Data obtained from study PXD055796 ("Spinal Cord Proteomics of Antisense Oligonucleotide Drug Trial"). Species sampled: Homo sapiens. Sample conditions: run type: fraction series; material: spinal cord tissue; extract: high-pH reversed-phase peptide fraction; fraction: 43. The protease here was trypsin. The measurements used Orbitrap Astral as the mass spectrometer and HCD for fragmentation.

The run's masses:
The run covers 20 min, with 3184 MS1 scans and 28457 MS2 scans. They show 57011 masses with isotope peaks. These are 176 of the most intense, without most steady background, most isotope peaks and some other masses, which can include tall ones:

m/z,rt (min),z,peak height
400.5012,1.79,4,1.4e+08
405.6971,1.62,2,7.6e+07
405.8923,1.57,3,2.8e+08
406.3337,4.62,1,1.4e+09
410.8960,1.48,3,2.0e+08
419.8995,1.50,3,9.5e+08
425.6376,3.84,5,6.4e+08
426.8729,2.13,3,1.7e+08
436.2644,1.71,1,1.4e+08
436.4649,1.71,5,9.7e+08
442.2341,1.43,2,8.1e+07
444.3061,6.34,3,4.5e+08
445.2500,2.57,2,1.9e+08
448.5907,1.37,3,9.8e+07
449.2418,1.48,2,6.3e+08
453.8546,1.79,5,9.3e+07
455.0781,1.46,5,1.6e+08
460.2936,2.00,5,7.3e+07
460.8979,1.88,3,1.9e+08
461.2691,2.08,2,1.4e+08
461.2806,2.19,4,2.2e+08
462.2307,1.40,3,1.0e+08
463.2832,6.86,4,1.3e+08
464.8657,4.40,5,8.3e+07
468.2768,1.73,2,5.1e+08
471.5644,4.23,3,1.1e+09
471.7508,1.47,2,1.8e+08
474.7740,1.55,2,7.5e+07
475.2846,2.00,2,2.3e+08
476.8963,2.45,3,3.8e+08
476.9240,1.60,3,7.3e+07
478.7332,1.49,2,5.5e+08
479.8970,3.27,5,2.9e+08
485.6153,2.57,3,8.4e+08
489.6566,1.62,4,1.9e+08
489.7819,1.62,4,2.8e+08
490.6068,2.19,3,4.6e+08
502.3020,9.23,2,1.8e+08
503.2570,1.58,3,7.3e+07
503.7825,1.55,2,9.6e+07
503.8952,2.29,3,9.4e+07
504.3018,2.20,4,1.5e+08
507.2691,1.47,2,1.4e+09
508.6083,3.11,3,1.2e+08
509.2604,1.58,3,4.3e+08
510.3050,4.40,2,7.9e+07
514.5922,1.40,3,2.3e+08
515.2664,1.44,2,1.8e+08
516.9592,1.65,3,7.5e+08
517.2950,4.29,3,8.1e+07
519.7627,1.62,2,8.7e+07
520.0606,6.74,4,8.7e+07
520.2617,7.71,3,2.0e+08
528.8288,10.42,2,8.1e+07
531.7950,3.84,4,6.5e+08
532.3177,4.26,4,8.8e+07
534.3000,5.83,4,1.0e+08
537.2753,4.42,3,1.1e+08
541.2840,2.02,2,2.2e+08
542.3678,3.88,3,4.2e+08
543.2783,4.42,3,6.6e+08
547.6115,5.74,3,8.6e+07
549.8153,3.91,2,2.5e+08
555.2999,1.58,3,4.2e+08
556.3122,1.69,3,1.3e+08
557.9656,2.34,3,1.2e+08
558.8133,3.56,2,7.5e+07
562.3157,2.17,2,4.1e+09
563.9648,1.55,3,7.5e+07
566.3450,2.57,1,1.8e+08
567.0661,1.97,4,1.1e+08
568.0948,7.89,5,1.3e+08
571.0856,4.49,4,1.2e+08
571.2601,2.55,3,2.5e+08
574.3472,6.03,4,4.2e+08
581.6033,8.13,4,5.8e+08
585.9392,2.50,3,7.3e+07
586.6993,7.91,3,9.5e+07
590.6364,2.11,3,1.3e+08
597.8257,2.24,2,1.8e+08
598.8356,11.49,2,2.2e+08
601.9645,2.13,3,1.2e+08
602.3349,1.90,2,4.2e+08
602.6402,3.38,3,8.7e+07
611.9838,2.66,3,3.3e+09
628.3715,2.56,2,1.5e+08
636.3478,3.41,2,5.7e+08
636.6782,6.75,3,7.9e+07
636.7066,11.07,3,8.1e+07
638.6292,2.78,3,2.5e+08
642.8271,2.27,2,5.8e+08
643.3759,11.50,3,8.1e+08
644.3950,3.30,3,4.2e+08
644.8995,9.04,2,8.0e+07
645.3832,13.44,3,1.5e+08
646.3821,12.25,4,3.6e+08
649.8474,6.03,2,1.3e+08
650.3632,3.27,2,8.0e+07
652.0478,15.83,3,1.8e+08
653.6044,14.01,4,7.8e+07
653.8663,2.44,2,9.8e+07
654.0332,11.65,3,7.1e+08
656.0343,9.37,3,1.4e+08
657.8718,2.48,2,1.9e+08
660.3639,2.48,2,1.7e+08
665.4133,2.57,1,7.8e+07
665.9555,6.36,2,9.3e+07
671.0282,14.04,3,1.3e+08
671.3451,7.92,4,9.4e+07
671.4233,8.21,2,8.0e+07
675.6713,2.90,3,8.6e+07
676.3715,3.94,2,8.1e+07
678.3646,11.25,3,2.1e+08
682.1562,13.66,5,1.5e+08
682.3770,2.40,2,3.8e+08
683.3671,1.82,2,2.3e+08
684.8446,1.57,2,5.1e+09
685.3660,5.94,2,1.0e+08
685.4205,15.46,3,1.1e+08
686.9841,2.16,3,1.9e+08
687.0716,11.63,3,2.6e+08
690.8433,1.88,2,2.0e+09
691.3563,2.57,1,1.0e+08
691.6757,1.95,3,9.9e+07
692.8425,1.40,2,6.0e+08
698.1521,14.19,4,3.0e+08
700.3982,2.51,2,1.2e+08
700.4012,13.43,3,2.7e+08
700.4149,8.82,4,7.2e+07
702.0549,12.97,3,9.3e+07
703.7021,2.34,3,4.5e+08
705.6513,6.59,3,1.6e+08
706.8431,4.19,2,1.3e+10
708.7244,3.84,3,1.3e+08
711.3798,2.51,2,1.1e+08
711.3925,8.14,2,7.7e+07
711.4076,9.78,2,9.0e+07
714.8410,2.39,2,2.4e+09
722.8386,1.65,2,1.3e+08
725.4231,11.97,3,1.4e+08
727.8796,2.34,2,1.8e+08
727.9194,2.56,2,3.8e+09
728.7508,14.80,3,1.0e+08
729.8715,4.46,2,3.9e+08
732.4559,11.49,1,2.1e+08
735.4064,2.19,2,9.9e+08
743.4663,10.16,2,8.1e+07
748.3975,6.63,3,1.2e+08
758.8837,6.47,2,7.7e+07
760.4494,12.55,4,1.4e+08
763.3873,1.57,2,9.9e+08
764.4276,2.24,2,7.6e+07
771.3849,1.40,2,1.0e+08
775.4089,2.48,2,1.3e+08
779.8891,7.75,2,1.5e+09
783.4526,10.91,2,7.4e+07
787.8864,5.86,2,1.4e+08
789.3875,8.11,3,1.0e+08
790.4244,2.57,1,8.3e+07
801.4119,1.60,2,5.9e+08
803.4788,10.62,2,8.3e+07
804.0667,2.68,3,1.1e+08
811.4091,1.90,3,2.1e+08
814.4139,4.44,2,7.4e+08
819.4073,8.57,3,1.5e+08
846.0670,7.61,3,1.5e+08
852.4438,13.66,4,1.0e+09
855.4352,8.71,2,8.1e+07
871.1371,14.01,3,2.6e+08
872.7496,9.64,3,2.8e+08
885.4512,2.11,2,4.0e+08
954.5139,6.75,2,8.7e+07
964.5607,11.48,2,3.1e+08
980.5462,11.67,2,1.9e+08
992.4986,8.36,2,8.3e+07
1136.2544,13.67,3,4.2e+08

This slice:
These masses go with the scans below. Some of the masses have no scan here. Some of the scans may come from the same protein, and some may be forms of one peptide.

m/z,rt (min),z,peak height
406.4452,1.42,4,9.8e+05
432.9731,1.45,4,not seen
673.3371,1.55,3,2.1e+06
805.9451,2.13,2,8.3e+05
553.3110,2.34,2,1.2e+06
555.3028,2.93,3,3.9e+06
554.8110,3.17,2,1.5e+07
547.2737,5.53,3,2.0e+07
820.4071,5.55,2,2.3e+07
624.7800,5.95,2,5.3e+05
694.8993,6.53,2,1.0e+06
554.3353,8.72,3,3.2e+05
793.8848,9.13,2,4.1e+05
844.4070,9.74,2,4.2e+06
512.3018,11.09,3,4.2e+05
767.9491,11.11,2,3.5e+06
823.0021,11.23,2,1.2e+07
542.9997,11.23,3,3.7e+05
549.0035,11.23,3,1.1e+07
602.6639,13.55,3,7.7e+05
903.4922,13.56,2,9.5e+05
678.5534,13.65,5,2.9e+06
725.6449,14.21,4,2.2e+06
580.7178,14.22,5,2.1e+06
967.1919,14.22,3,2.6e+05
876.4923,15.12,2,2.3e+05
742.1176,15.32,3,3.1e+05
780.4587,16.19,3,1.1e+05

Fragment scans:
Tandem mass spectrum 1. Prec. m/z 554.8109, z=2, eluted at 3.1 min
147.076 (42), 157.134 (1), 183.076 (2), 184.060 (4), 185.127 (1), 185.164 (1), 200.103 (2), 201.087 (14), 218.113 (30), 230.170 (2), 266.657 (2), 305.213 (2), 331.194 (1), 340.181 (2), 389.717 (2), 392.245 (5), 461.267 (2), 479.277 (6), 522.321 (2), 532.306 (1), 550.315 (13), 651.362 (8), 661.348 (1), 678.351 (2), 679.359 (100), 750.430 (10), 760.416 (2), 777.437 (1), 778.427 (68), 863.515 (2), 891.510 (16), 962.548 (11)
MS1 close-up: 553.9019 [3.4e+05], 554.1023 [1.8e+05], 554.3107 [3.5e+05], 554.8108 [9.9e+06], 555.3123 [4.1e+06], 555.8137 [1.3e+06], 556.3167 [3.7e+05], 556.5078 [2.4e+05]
Best candidate: [TMTpro]-SSAEVIAQ (99%)
From: Dihydropyrimidinase-related protein 2 (DPYSL2, Q16555)
Peak assignments:
  147.076 y1+ +Q
  218.113 y2+ +A
  331.194 y3+ +I
  392.245 b1+ +[TMTpro]-S
  479.277 b2+ +S
  550.315 b3+ +A
  679.359 b4+ +E
  778.427 b5+ +V
  891.510 b6+ +I
  962.548 b7+ +A
  200.103 y2-H2O+
  201.087 y2-NH3+
  461.267 b2-H2O+
  532.306 b3-H2O+
  661.348 b4-H2O+
  760.416 b5-H2O+
  522.321 a3+
  651.362 a4+
  750.430 a5+
  863.515 a6+
  157.134 int. IA-CO
  185.127 int. IA
  305.213 tag ion

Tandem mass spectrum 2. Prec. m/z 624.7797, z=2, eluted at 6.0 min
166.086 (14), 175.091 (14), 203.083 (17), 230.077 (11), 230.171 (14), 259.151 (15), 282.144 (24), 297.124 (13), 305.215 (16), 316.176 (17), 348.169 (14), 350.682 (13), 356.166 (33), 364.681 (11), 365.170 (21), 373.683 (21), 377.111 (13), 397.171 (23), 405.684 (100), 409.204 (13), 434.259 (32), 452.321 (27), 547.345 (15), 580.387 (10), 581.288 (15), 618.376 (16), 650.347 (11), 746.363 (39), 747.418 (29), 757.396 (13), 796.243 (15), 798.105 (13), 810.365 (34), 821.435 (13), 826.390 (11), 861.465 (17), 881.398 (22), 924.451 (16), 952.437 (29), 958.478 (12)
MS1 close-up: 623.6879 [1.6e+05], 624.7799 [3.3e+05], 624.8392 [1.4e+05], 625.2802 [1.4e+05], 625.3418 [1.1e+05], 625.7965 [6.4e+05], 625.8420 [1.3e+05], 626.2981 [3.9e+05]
Best candidate: [TMTpro]-EM[Oxidation]NDAAMF (99%)
From: Adenylyl cyclase-associated protein 1 (CAP1, Q01518)
Peak assignments:
  166.086 y1+ +F
  297.124 y2+ +M
  434.259 b1+ +[TMTpro]-E
  581.288 b2+ +M[Oxidation]
  810.365 b4+ +ND
  881.398 b5+ +A
  952.437 b6+ +A
  746.363 b4-CH4SO+
  305.215 tag ion

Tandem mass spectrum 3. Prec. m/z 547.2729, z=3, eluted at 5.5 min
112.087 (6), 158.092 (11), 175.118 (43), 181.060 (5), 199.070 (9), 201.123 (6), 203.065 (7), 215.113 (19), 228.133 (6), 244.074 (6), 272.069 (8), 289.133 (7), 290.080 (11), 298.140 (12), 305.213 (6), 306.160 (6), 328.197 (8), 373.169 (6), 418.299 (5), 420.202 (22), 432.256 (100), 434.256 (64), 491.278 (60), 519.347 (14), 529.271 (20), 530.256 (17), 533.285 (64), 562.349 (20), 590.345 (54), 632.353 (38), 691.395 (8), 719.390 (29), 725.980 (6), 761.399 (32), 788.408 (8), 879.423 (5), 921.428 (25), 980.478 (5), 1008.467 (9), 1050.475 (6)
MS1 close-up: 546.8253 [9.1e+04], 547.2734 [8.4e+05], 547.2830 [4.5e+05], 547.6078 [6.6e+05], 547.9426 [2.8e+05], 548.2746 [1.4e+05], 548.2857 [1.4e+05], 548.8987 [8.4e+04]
Best candidate: [TMTpro]-EGVEC[Carbamidomethyl]EVINMR (99%)
From: Pyruvate dehydrogenase E1 component subunit beta, mitochondrial (PDHB, P11177)
Peak assignments:
  175.118 y1+ +R
  306.160 y2+ +M
  420.202 y3+ +N
  533.285 y4+ +I
  632.353 y5+ +V
  761.399 y6+ +E
  921.428 y7+ +C[Carbamidomethyl]
  1050.475 y8+ +E
  434.256 b1+ +[TMTpro]-E
  491.278 b2+ +G
  590.345 b3+ +V
  719.390 b4+ +E
  879.423 b5+ +C[Carbamidomethyl]
  1008.467 b6+ +E
  158.092 y1-NH3+
  289.133 y2-NH3+
  562.349 a3+
  691.395 a4+
  228.133 int. IN
  272.069 int. EC[Carbamidomethyl]-H2O
  290.080 int. EC[Carbamidomethyl]
  112.087 immonium R-NH3
  305.213 tag ion

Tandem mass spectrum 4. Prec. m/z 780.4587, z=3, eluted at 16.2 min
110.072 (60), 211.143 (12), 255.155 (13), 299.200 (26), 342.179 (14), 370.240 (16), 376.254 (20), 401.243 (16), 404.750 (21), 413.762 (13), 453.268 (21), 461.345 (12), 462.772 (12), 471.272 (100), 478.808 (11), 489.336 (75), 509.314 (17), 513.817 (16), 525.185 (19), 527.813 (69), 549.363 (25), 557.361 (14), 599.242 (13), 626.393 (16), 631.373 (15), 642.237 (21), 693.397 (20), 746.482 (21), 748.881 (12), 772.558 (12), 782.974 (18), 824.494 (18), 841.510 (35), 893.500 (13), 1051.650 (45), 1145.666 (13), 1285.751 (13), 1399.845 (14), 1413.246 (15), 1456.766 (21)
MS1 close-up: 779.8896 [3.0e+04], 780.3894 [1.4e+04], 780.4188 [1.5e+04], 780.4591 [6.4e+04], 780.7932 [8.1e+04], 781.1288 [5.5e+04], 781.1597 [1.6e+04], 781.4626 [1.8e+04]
Best candidate: [TMTpro]-ALHLSDLFSPLPILELTR (99%)
From: Leucine-rich repeat-containing protein 41 (LRRC41, Q15345)
Peak assignments:
  631.373 y5+
  841.510 y7+ +PI
  1051.650 y9+ +PL
  1285.751 y11+ +FS
  376.254 b1+ +[TMTpro]-A
  489.336 b2+ +L
  626.393 b3+ +H
  370.240 b4++ +L
  413.762 b5++ +S
  471.272 b6++ +D
  527.813 b7++ +L
  693.397 b10++ +FSP
  824.494 y7-NH3+
  404.750 b5-H2O++
  461.345 a2+
  211.143 int. PL
  453.268 int. PILE
  110.072 immonium H

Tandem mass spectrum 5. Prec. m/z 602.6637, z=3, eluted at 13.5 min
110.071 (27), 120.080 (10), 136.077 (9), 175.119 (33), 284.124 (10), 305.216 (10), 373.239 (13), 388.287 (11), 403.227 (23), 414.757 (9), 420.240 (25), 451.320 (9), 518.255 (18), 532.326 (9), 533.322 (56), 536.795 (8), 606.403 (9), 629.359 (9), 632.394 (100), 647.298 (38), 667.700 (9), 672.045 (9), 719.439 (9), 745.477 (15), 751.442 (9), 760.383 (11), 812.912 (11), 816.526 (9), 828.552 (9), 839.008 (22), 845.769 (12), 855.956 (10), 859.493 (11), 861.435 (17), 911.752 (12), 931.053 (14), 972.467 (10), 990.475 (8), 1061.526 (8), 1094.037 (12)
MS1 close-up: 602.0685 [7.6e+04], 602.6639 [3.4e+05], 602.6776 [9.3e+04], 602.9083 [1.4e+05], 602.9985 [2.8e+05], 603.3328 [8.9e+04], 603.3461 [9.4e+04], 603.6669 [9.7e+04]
Best candidate: [TMTpro]-DIVIAETLEDLDR (99%)
From: Reticulocalbin-3 (RCN3, Q96D15)
Peak assignments:
  175.119 y1+ +R
  403.227 y3+ +LD
  518.255 y4+ +D
  647.298 y5+ +E
  760.383 y6+ +L
  861.435 y7+ +T
  990.475 y8+ +E
  1061.526 y9+ +A
  420.240 b1+ +[TMTpro]-D
  533.322 b2+ +I
  632.394 b3+ +V
  745.477 b4+ +I
  816.526 b5+ +A
  972.467 y8-H2O+
  305.216 tag ion

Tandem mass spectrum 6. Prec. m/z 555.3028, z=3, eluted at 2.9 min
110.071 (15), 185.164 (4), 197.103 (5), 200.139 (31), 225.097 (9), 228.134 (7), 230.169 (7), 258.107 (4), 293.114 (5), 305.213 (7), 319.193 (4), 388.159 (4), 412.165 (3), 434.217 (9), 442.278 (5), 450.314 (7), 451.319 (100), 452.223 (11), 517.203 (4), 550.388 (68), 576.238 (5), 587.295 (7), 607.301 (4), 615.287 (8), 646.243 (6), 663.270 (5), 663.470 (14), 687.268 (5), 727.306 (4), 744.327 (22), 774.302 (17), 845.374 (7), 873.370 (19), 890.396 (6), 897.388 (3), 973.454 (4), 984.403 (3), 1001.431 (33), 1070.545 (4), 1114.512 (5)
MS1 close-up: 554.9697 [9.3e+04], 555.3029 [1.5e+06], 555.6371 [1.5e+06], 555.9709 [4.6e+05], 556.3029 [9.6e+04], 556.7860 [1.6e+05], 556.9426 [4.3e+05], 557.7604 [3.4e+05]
Best candidate: NISHYEEQLVK[TMTpro] (99%)
From: cAMP-dependent protein kinase type II-alpha regulatory subunit (PRKAR2A, P13861)
Peak assignments:
  451.319 y1+ +K[TMTpro]
  550.388 y2+ +V
  663.470 y3+ +L
  228.134 b2+ +NI
  452.223 b4+ +SH
  615.287 b5+ +Y
  744.327 b6+ +E
  873.370 b7+ +E
  1001.431 b8+ +Q
  1114.512 b9+ +L
  607.301 b10++ +V
  434.217 b4-H2O+
  727.306 b6-NH3+
  984.403 b8-NH3+
  200.139 a2+
  587.295 a5+
  845.374 a7+
  197.103 int. SH-CO
  225.097 int. SH
  258.107 int. EQ
  293.114 int. YE
  388.159 int. SHY
  517.203 int. SHYE
  110.071 immonium H
  305.213 tag ion

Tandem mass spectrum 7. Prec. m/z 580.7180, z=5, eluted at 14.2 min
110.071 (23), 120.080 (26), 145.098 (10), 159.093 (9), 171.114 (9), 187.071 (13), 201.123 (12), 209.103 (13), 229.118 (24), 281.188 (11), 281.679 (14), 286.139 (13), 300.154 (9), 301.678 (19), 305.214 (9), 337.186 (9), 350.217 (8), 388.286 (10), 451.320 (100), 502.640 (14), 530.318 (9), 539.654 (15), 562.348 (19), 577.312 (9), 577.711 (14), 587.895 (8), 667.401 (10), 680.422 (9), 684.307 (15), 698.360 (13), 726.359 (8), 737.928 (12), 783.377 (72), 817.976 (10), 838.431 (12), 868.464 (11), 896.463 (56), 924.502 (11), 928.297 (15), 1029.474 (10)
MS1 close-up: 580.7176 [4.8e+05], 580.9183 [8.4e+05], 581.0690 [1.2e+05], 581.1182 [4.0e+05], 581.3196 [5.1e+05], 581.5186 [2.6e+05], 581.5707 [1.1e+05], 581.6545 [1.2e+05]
Best candidate: VIHDNFGIVEGLMTTVHAITATQK[TMTpro] (90%)
From: Glyceraldehyde-3-phosphate dehydrogenase (GAPDH, P04406)
Peak assignments:
  451.320 y1+ +K[TMTpro]
  680.422 y3+ +TQ
  737.928 y11++
  350.217 b3+ +VIH
  726.359 b6+ +DNF
  783.377 b7+ +G
  896.463 b8+ +I
  562.348 y2-NH3+
  281.679 y2-NH3++
  698.360 a6+
  868.464 a8+
  577.312 prec-NH3^5
  171.114 int. GI
  187.071 int. EG
  201.123 int. TV
  209.103 int. HA
  229.118 int. VE
  286.139 int. VEG
  300.154 int. EGL
  110.071 immonium H
  120.080 immonium F
  305.214 tag ion

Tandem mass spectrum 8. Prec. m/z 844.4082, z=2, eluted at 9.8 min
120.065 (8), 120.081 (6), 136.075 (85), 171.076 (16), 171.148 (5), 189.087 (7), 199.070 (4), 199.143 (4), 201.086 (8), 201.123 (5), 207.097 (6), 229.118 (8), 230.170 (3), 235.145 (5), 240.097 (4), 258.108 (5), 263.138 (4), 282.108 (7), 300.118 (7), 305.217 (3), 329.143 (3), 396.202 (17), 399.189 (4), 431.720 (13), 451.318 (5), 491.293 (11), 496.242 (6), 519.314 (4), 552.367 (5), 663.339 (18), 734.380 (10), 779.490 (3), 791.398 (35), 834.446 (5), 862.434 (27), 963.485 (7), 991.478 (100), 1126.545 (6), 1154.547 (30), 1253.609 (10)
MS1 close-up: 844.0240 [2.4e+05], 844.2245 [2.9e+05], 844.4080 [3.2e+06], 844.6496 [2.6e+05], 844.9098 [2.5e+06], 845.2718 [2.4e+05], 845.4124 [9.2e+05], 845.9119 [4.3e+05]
Best candidate: [TMTpro]-WGDAGAEYVVEST (99%)
From: Glyceraldehyde-3-phosphate dehydrogenase (GAPDH, P04406)
Peak assignments:
  120.065 y1+ +T
  207.097 y2+ +S
  491.293 b1+ +[TMTpro]-W
  663.339 b3+ +GD
  734.380 b4+ +A
  791.398 b5+ +G
  862.434 b6+ +A
  991.478 b7+ +E
  1154.547 b8+ +Y
  1253.609 b9+ +V
  189.087 y2-H2O+
  834.446 a6+
  963.485 a7+
  1126.545 a8+
  171.148 int. VV-CO
  199.143 int. VV
  201.086 int. AE
  201.123 int. VE-CO
  229.118 int. VE
  235.145 int. YV-CO
  240.097 int. GAE-H2O
  258.108 int. GAE
  263.138 int. YV
  329.143 int. AGAE
  136.075 immonium Y

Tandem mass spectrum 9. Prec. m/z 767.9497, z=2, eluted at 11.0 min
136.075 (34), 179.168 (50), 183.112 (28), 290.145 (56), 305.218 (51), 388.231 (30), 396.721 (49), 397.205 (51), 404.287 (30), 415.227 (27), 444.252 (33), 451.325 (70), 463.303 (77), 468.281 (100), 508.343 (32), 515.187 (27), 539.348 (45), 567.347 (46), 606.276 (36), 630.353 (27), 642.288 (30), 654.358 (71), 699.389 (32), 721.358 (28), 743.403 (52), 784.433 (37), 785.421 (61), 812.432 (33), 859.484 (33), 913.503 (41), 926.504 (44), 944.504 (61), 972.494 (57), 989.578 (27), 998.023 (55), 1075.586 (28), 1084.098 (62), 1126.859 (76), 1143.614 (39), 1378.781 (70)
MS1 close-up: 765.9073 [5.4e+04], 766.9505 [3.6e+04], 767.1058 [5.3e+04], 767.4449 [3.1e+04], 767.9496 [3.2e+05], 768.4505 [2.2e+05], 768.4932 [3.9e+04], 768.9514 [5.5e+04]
Best candidate: [TMTpro]-YVMSWIK[TMTpro] (95%)
From: Methionine aminopeptidase 2 (METAP2, P50579)
Peak assignments:
  451.325 y1+ +K[TMTpro]
  468.281 b1+ +[TMTpro]-Y
  567.347 b2+ +V
  785.421 b4+ +MS
  539.348 a2+
  136.075 immonium Y

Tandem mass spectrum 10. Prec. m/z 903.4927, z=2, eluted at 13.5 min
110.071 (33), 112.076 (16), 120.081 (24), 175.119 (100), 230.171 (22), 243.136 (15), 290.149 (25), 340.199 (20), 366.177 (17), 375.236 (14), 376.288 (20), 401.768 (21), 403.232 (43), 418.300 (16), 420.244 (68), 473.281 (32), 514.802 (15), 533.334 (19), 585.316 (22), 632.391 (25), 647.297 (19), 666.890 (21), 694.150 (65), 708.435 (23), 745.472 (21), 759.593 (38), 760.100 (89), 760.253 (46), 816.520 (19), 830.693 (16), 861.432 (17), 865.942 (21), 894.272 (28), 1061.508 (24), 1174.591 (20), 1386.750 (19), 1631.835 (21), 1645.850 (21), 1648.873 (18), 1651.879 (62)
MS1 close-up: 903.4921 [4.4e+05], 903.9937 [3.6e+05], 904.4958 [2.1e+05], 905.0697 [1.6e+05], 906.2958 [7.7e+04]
Same neutral mass as scan 5, at another charge and at about the same time. Shared peaks include that scan's b3+, b4+, b5+, y1+, y3+, y5+, y7+ and y9+.
Best candidate: [TMTpro]-DIVIAETLEDLDR (99%)
From: Reticulocalbin-3 (RCN3, Q96D15)
Peak assignments:
  175.119 y1+ +R
  290.149 y2+ +D
  403.232 y3+ +L
  647.297 y5+ +ED
  861.432 y7+ +TL
  1061.508 y9+ +AE
  1174.591 y10+ +I
  1386.750 y12+ +IV
  420.244 b1+ +[TMTpro]-D
  533.334 b2+ +I
  632.391 b3+ +V
  745.472 b4+ +I
  816.520 b5+ +A

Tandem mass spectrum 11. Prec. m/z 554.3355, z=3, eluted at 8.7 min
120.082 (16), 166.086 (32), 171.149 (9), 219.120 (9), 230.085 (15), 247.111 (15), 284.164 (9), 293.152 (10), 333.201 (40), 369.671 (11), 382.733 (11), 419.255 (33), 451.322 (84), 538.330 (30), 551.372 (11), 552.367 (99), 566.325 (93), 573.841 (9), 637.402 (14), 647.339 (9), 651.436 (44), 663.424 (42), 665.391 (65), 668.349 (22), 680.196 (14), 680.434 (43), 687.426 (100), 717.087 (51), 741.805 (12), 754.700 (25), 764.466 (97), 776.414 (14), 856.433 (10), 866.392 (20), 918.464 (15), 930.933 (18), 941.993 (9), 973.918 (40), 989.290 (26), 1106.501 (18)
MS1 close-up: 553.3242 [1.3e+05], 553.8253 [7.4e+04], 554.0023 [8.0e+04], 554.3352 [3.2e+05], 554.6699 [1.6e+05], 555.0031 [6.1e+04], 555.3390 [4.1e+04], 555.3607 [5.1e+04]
Best candidate: [TMTpro]-NFVVVM[Oxidation]VTK[TMTpro] (99%)
From: UV excision repair protein RAD23 homolog A (RAD23A, P54725) (or a close relative)
Peak assignments:
  451.322 y1+ +K[TMTpro]
  552.367 y2+ +T
  651.436 y3+ +V
  419.255 b1+ +[TMTpro]-N
  566.325 b2+ +F
  665.391 b3+ +V
  764.466 b4+ +V
  538.330 a2+
  637.402 a3+
  247.111 int. VM[Oxidation]
  120.082 immonium F

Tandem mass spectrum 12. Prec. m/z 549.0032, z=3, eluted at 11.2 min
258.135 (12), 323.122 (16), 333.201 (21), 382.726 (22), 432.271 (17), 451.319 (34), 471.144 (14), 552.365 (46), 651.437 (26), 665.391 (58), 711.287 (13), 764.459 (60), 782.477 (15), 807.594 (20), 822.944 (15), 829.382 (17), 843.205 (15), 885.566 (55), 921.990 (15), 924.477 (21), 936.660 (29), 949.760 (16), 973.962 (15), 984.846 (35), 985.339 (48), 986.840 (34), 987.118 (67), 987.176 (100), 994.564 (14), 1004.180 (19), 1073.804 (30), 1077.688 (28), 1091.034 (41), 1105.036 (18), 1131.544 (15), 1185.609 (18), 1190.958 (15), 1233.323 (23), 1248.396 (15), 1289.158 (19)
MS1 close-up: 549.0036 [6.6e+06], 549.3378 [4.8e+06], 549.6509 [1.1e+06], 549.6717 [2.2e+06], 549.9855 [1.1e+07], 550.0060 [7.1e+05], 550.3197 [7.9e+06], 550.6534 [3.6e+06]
Compared with scan 11, this peptide measures about 16.00 Da lighter. The peaks in common include scan 11's b3+, b4+, y1+, y2+ and y3+.
Best candidate: [TMTpro]-NFVVVMVTK[TMTpro] (99%)
From: UV excision repair protein RAD23 homolog A (RAD23A, P54725) (or a close relative)
Peak assignments:
  451.319 y1+ +K[TMTpro]
  552.365 y2+ +T
  651.437 y3+ +V
  782.477 y4+ +M
  665.391 b3+ +[TMTpro]-NFV
  764.459 b4+ +V
  994.564 b6+ +VM
  432.271 y5-H2O++

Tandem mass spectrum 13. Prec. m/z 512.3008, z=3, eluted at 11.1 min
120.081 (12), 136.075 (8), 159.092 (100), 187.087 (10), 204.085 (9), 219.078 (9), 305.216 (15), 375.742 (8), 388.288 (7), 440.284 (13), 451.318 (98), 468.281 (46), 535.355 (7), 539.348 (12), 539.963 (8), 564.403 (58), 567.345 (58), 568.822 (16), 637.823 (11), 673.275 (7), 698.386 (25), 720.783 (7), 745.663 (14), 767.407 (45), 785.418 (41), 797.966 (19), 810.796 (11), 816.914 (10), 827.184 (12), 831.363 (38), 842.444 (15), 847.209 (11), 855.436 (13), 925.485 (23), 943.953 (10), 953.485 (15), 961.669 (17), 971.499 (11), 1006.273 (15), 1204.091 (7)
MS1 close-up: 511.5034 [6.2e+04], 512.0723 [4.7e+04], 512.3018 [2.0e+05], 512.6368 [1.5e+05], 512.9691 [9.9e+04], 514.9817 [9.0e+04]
The same neutral mass as scan 9, at another charge and at about the same time. Shared peaks include that scan's b1+, b2+, b4+ and y1+.
Best candidate: [TMTpro]-YVMSWIK[TMTpro] (99%)
From: Methionine aminopeptidase 2 (METAP2, P50579)
Peak assignments:
  451.318 y1+ +K[TMTpro]
  564.403 y2+ +I
  375.742 y3++ +W
  468.281 b1+ +[TMTpro]-Y
  567.345 b2+ +V
  698.386 b3+ +M
  785.418 b4+ +S
  971.499 b5+ +W
  767.407 b4-H2O+
  953.485 b5-H2O+
  440.284 a1+
  539.348 a2+
  219.078 int. MS
  136.075 immonium Y
  159.092 immonium W
  305.216 tag ion

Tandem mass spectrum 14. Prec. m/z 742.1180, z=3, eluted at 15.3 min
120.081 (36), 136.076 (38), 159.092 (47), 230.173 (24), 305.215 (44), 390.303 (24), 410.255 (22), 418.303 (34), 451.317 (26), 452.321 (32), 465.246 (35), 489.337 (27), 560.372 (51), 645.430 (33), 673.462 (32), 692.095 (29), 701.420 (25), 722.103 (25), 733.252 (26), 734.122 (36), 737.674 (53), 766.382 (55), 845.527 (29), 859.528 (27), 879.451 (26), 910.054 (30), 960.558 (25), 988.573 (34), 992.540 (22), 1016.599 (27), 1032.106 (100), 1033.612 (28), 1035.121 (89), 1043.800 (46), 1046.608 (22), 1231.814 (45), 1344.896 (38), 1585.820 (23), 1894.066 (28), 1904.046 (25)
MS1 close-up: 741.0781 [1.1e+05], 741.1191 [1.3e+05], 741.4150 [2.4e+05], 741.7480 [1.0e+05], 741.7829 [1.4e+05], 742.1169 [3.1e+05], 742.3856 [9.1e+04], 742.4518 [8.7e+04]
Best candidate: [TMTpro]-TEC[Carbamidomethyl]ALLGLLLDLK[TMTpro]R at M+1 (40%)
From: Plasma membrane calcium-transporting ATPase 1 (ATP2B1, P20020), if the peptide is right
Peak assignments:
  1231.814 y8+
  1344.896 y9+ +L
  766.382 b4+
  879.451 b5+ +L
  992.540 b6+ +L
  1016.599 b13-NH3++
  305.215 tag ion

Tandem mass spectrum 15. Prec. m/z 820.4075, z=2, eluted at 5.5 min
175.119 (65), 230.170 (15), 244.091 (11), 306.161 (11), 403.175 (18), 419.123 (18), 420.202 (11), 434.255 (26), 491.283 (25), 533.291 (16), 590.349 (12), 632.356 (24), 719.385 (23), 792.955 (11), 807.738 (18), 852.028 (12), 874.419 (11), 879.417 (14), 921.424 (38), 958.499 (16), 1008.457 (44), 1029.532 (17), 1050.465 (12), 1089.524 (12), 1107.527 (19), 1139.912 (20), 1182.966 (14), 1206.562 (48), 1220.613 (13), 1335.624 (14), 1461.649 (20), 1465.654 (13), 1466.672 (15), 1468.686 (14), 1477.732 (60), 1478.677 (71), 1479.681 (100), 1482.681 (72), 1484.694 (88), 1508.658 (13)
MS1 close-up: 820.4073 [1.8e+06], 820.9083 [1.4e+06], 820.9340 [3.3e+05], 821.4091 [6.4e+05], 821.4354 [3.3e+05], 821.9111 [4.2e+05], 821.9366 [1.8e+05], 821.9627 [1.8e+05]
Same neutral mass as scan 3, at another charge and at about the same time. Shared peaks include that scan's b6+, y1+, y2+, y3+, y4+, y5+, y7+ and y8+.
Best candidate: [TMTpro]-EGVEC[Carbamidomethyl]EVINMR (99%)
From: Pyruvate dehydrogenase E1 component subunit beta, mitochondrial (PDHB, P11177)
Peak assignments:
  175.119 y1+ +R
  306.161 y2+ +M
  420.202 y3+ +N
  533.291 y4+ +I
  632.356 y5+ +V
  921.424 y7+ +C[Carbamidomethyl]E
  1050.465 y8+ +E
  1206.562 y10+ +GV
  434.255 b1+ +[TMTpro]-E
  491.283 b2+ +G
  590.349 b3+ +V
  719.385 b4+ +E
  879.417 b5+ +C[Carbamidomethyl]
  1008.457 b6+ +E
  1107.527 b7+ +V
  1220.613 b8+ +I
  403.175 y3-NH3+
  1089.524 b7-H2O+
  419.123 int. EC[Carbamidomethyl]E

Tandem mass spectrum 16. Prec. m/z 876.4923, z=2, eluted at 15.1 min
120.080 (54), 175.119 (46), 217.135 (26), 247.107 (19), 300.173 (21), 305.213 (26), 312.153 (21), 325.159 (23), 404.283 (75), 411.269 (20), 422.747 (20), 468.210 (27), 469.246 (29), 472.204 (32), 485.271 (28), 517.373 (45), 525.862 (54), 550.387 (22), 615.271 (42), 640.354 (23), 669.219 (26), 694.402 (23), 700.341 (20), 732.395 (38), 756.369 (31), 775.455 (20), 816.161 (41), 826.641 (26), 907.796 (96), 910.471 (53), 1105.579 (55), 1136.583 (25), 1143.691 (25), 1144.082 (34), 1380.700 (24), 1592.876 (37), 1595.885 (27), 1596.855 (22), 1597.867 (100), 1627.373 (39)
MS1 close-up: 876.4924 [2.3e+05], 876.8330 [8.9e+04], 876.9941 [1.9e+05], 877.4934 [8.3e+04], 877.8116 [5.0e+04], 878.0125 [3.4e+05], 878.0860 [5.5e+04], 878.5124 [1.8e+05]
Best candidate: [TMTpro]-VLMQLFNEINAR (45%)
From: Plasma membrane calcium-transporting ATPase 1 (ATP2B1, P20020), if the peptide is right
Peak assignments:
  175.119 y1+ +R
  404.283 b1+ +[TMTpro]-V
  517.373 b2+ +L
  120.080 immonium F
  305.213 tag ion

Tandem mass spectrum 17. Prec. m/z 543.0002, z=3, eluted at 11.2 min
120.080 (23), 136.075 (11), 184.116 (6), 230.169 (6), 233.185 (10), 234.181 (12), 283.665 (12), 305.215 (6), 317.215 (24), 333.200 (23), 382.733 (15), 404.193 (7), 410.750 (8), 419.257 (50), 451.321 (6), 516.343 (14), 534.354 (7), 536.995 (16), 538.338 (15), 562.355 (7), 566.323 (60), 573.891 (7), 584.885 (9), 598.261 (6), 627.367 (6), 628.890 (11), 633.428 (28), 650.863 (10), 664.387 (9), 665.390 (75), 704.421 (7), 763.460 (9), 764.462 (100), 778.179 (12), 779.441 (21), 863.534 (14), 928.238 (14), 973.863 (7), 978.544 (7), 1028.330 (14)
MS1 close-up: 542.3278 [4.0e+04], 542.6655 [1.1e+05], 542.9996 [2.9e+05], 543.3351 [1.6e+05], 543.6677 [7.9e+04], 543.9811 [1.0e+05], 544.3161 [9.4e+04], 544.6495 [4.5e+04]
Against scan 12, this peptide measures about 18.01 Da lighter. The peaks in common include scan 12's b3+, b4+ and y1+. Shifted by that mass: that scan's y2+ to 534.354, y3+ to 633.428.
Best candidate: [TMTpro]-NFVVVMVT[Dehydrated]K[TMTpro] (90%)
From: UV excision repair protein RAD23 homolog A (RAD23A, P54725) (or a close relative)
Peak assignments:
  451.321 y1+ +K[TMTpro]
  534.354 y2+ +T[Dehydrated]
  633.428 y3+ +V
  317.215 y3++
  382.733 y4++ +M
  419.257 b1+ +[TMTpro]-N
  566.323 b2+ +F
  665.390 b3+ +V
  764.462 b4+ +V
  863.534 b5+ +V
  516.343 y2-H2O+
  538.338 a2+
  536.995 prec-H2O+++
  120.080 immonium F
  305.215 tag ion

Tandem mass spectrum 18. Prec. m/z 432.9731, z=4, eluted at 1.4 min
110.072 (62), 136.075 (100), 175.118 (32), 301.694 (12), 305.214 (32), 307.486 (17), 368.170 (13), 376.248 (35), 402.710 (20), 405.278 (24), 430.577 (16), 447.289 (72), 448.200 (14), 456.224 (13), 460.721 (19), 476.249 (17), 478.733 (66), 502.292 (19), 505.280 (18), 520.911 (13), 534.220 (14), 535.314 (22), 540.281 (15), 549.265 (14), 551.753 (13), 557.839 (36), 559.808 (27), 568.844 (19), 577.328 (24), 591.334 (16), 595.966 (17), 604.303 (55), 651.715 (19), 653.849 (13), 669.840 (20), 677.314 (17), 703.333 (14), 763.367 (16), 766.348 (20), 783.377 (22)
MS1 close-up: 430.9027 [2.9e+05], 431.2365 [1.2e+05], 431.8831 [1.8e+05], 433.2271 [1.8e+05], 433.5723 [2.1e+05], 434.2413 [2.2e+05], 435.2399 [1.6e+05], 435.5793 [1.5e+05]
Best candidate: [TMTpro]-AAYQAHQDEVHR (99%)
From: Janus kinase and microtubule-interacting protein 1 (JAKMIP1, Q96N16)
Peak assignments:
  175.118 y1+ +R
  540.281 y4+ +EVH
  783.377 y6+ +QD
  460.721 y7++ +H
  307.486 y7+++
  677.314 y11++
  376.248 b1+ +[TMTpro]-A
  447.289 b2+ +A
  766.348 y6-NH3+
  551.753 y9-NH3++
  110.072 immonium H
  136.075 immonium Y
  305.214 tag ion

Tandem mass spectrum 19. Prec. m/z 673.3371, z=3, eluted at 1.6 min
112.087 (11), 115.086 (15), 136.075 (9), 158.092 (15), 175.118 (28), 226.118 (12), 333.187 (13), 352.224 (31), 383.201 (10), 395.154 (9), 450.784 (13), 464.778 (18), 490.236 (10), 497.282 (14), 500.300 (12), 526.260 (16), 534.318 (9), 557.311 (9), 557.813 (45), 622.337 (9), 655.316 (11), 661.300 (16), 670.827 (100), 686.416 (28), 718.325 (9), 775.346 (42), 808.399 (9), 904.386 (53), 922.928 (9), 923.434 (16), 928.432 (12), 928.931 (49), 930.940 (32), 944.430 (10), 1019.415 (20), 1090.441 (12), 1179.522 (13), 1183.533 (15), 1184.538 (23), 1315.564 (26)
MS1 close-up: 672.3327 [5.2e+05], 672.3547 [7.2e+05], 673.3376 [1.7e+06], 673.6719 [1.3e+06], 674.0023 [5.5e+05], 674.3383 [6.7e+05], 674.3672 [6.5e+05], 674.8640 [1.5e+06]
Best candidate: [TMTpro]-RLEPQADEGGGGGSGGGGR (99%)
From: Anoctamin-8 (ANO8, Q9HCE9)
Peak assignments:
  175.118 y1+ +R
  490.236 y6+
  661.300 y9+ +GGG
  718.325 y10+ +G
  775.346 y11+ +G
  904.386 y12+ +E
  1019.415 y13+ +D
  1090.441 y14+ +A
  1315.564 y16+ +PQ
  352.224 b3++ +[TMTpro]-RLE
  464.778 b5++ +PQ
  500.300 b6++ +A
  557.813 b7++ +D
  622.337 b8++ +E
  808.399 b14++
  158.092 y1-NH3+
  686.416 b3-NH3+
  226.118 int. PQ
  112.087 immonium R-NH3

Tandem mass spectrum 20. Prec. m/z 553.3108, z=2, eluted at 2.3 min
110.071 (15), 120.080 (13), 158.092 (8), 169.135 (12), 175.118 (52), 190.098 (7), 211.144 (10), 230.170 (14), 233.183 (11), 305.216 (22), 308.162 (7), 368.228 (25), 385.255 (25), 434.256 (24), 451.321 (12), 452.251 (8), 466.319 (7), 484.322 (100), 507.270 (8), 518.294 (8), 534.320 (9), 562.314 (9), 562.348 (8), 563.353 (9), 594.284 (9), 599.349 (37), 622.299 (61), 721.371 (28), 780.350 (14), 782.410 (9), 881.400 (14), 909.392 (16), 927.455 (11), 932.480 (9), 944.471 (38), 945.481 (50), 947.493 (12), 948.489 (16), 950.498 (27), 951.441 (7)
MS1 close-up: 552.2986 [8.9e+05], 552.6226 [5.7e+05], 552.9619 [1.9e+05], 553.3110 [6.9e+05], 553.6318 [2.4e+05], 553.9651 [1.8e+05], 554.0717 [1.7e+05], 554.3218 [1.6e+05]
Best candidate: [TMTpro]-SDDVPIR (90%)
From: UV excision repair protein RAD23 homolog A (RAD23A, P54725)
Peak assignments:
  175.118 y1+ +R
  385.255 y3+ +PI
  484.322 y4+ +V
  599.349 y5+ +D
  507.270 b2+ +[TMTpro]-SD
  622.299 b3+ +D
  721.371 b4+ +V
  158.092 y1-NH3+
  368.228 y3-NH3+
  211.144 int. PI
  305.216 tag ion

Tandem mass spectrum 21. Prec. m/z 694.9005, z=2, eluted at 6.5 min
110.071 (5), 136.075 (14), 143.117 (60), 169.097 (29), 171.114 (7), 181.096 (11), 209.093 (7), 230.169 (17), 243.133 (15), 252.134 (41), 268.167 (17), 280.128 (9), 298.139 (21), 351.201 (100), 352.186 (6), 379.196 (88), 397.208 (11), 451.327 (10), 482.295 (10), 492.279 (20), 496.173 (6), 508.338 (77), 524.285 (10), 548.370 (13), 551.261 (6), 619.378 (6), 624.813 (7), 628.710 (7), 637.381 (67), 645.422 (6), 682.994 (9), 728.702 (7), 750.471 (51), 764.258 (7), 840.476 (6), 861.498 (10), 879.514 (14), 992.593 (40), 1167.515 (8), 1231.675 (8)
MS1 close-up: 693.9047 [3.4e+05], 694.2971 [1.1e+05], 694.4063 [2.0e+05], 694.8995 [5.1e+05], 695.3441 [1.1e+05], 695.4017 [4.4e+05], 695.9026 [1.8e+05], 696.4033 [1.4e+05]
Best candidate: EPAVLELEGK[TMTpro] (99%)
From: Adenylyl cyclase-associated protein 1 (CAP1, Q01518)
Peak assignments:
  451.327 y1+ +K[TMTpro]
  508.338 y2+ +G
  637.381 y3+ +E
  750.471 y4+ +L
  879.514 y5+ +E
  992.593 y6+ +L
  298.139 b3+ +EPA
  397.208 b4+ +V
  619.378 y3-H2O+
  861.498 y5-H2O+
  209.093 b2-H2O+
  280.128 b3-H2O+
  379.196 b4-H2O+
  492.279 b5-H2O+
  143.117 int. AV-CO
  169.097 int. PA
  171.114 int. AV
  243.133 int. LE
  268.167 int. PAV

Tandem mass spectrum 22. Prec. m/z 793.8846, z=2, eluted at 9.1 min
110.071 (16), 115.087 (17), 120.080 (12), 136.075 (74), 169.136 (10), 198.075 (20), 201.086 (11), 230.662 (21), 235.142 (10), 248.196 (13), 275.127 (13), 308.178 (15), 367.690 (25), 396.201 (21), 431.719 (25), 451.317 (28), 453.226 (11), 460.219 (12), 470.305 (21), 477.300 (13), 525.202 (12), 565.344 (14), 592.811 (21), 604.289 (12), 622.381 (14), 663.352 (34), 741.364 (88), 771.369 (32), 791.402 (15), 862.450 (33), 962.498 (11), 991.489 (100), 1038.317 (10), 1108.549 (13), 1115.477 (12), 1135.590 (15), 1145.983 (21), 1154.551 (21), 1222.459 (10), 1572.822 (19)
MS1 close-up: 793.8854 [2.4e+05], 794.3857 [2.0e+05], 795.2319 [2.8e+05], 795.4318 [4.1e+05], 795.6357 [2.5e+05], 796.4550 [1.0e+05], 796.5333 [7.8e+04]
Best candidate: no reliable match

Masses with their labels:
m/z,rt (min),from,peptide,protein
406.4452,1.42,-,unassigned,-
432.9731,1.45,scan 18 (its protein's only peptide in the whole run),[TMTpro]-AAYQAHQDEVHR,JAKMIP1 (rests on one peptide)
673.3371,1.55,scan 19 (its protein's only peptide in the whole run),[TMTpro]-RLEPQADEGGGGGSGGGGR,ANO8 (rests on one peptide)
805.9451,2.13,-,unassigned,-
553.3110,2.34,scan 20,[TMTpro]-SDDVPIR,RAD23A
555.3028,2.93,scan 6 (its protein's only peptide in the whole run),NISHYEEQLVK[TMTpro],PRKAR2A (rests on one peptide)
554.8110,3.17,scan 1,[TMTpro]-SSAEVIAQ,DPYSL2
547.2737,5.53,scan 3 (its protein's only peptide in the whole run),[TMTpro]-EGVEC[Carbamidomethyl]EVINMR,PDHB (rests on one peptide)
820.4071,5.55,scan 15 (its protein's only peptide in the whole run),[TMTpro]-EGVEC[Carbamidomethyl]EVINMR,PDHB (rests on one peptide)
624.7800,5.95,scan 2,[TMTpro]-EM[Oxidation]NDAAMF,CAP1
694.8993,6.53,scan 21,EPAVLELEGK[TMTpro],CAP1
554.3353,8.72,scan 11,[TMTpro]-NFVVVM[Oxidation]VTK[TMTpro],RAD23A (or a close relative)
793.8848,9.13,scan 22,unassigned,-
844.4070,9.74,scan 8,[TMTpro]-WGDAGAEYVVEST,GAPDH
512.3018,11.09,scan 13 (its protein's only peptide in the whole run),[TMTpro]-YVMSWIK[TMTpro],METAP2 (rests on one peptide)
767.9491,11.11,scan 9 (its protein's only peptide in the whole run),[TMTpro]-YVMSWIK[TMTpro],METAP2 (rests on one peptide)
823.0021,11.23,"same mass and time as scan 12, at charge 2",[TMTpro]-NFVVVMVTK[TMTpro],RAD23A (or a close relative)
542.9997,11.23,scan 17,[TMTpro]-NFVVVMVT[Dehydrated]K[TMTpro],RAD23A (or a close relative)
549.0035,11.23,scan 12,[TMTpro]-NFVVVMVTK[TMTpro],RAD23A (or a close relative)
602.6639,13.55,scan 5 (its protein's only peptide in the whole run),[TMTpro]-DIVIAETLEDLDR,RCN3 (rests on one peptide)
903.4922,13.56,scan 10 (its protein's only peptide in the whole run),[TMTpro]-DIVIAETLEDLDR,RCN3 (rests on one peptide)
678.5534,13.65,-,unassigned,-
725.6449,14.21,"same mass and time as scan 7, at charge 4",VIHDNFGIVEGLMTTVHAITATQK[TMTpro],GAPDH
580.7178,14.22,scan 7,VIHDNFGIVEGLMTTVHAITATQK[TMTpro],GAPDH
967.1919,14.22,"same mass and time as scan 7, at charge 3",VIHDNFGIVEGLMTTVHAITATQK[TMTpro],GAPDH
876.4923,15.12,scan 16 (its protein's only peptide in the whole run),[TMTpro]-VLMQLFNEINAR (only a guess),"ATP2B1, if the peptide is right (rests on one peptide)"
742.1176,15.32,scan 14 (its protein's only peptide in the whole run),[TMTpro]-TEC[Carbamidomethyl]ALLGLLLDLK[TMTpro]R at M+1 (only a guess),"ATP2B1, if the peptide is right (rests on one peptide)"
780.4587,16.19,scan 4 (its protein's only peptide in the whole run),[TMTpro]-ALHLSDLFSPLPILELTR,LRRC41 (rests on one peptide)

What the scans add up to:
- Scans 2 and 21: 2 peptides of Adenylyl cyclase-associated protein 1 (CAP1, Q01518). These scans cover residues 156-163 and 318-327 of its 475 residues.
- Scans 7 and 8: 2 peptides of Glyceraldehyde-3-phosphate dehydrogenase (GAPDH, P04406). These scans cover residues 87-99 and 163-186 of its 335 residues.
- Scans 11, 12, 17 and 20: 2 peptides of UV excision repair protein RAD23 homolog A (RAD23A, P54725). These scans cover residues 56-62 and 70-78 of its 363 residues. 1 of the peptides could also come from a close relative.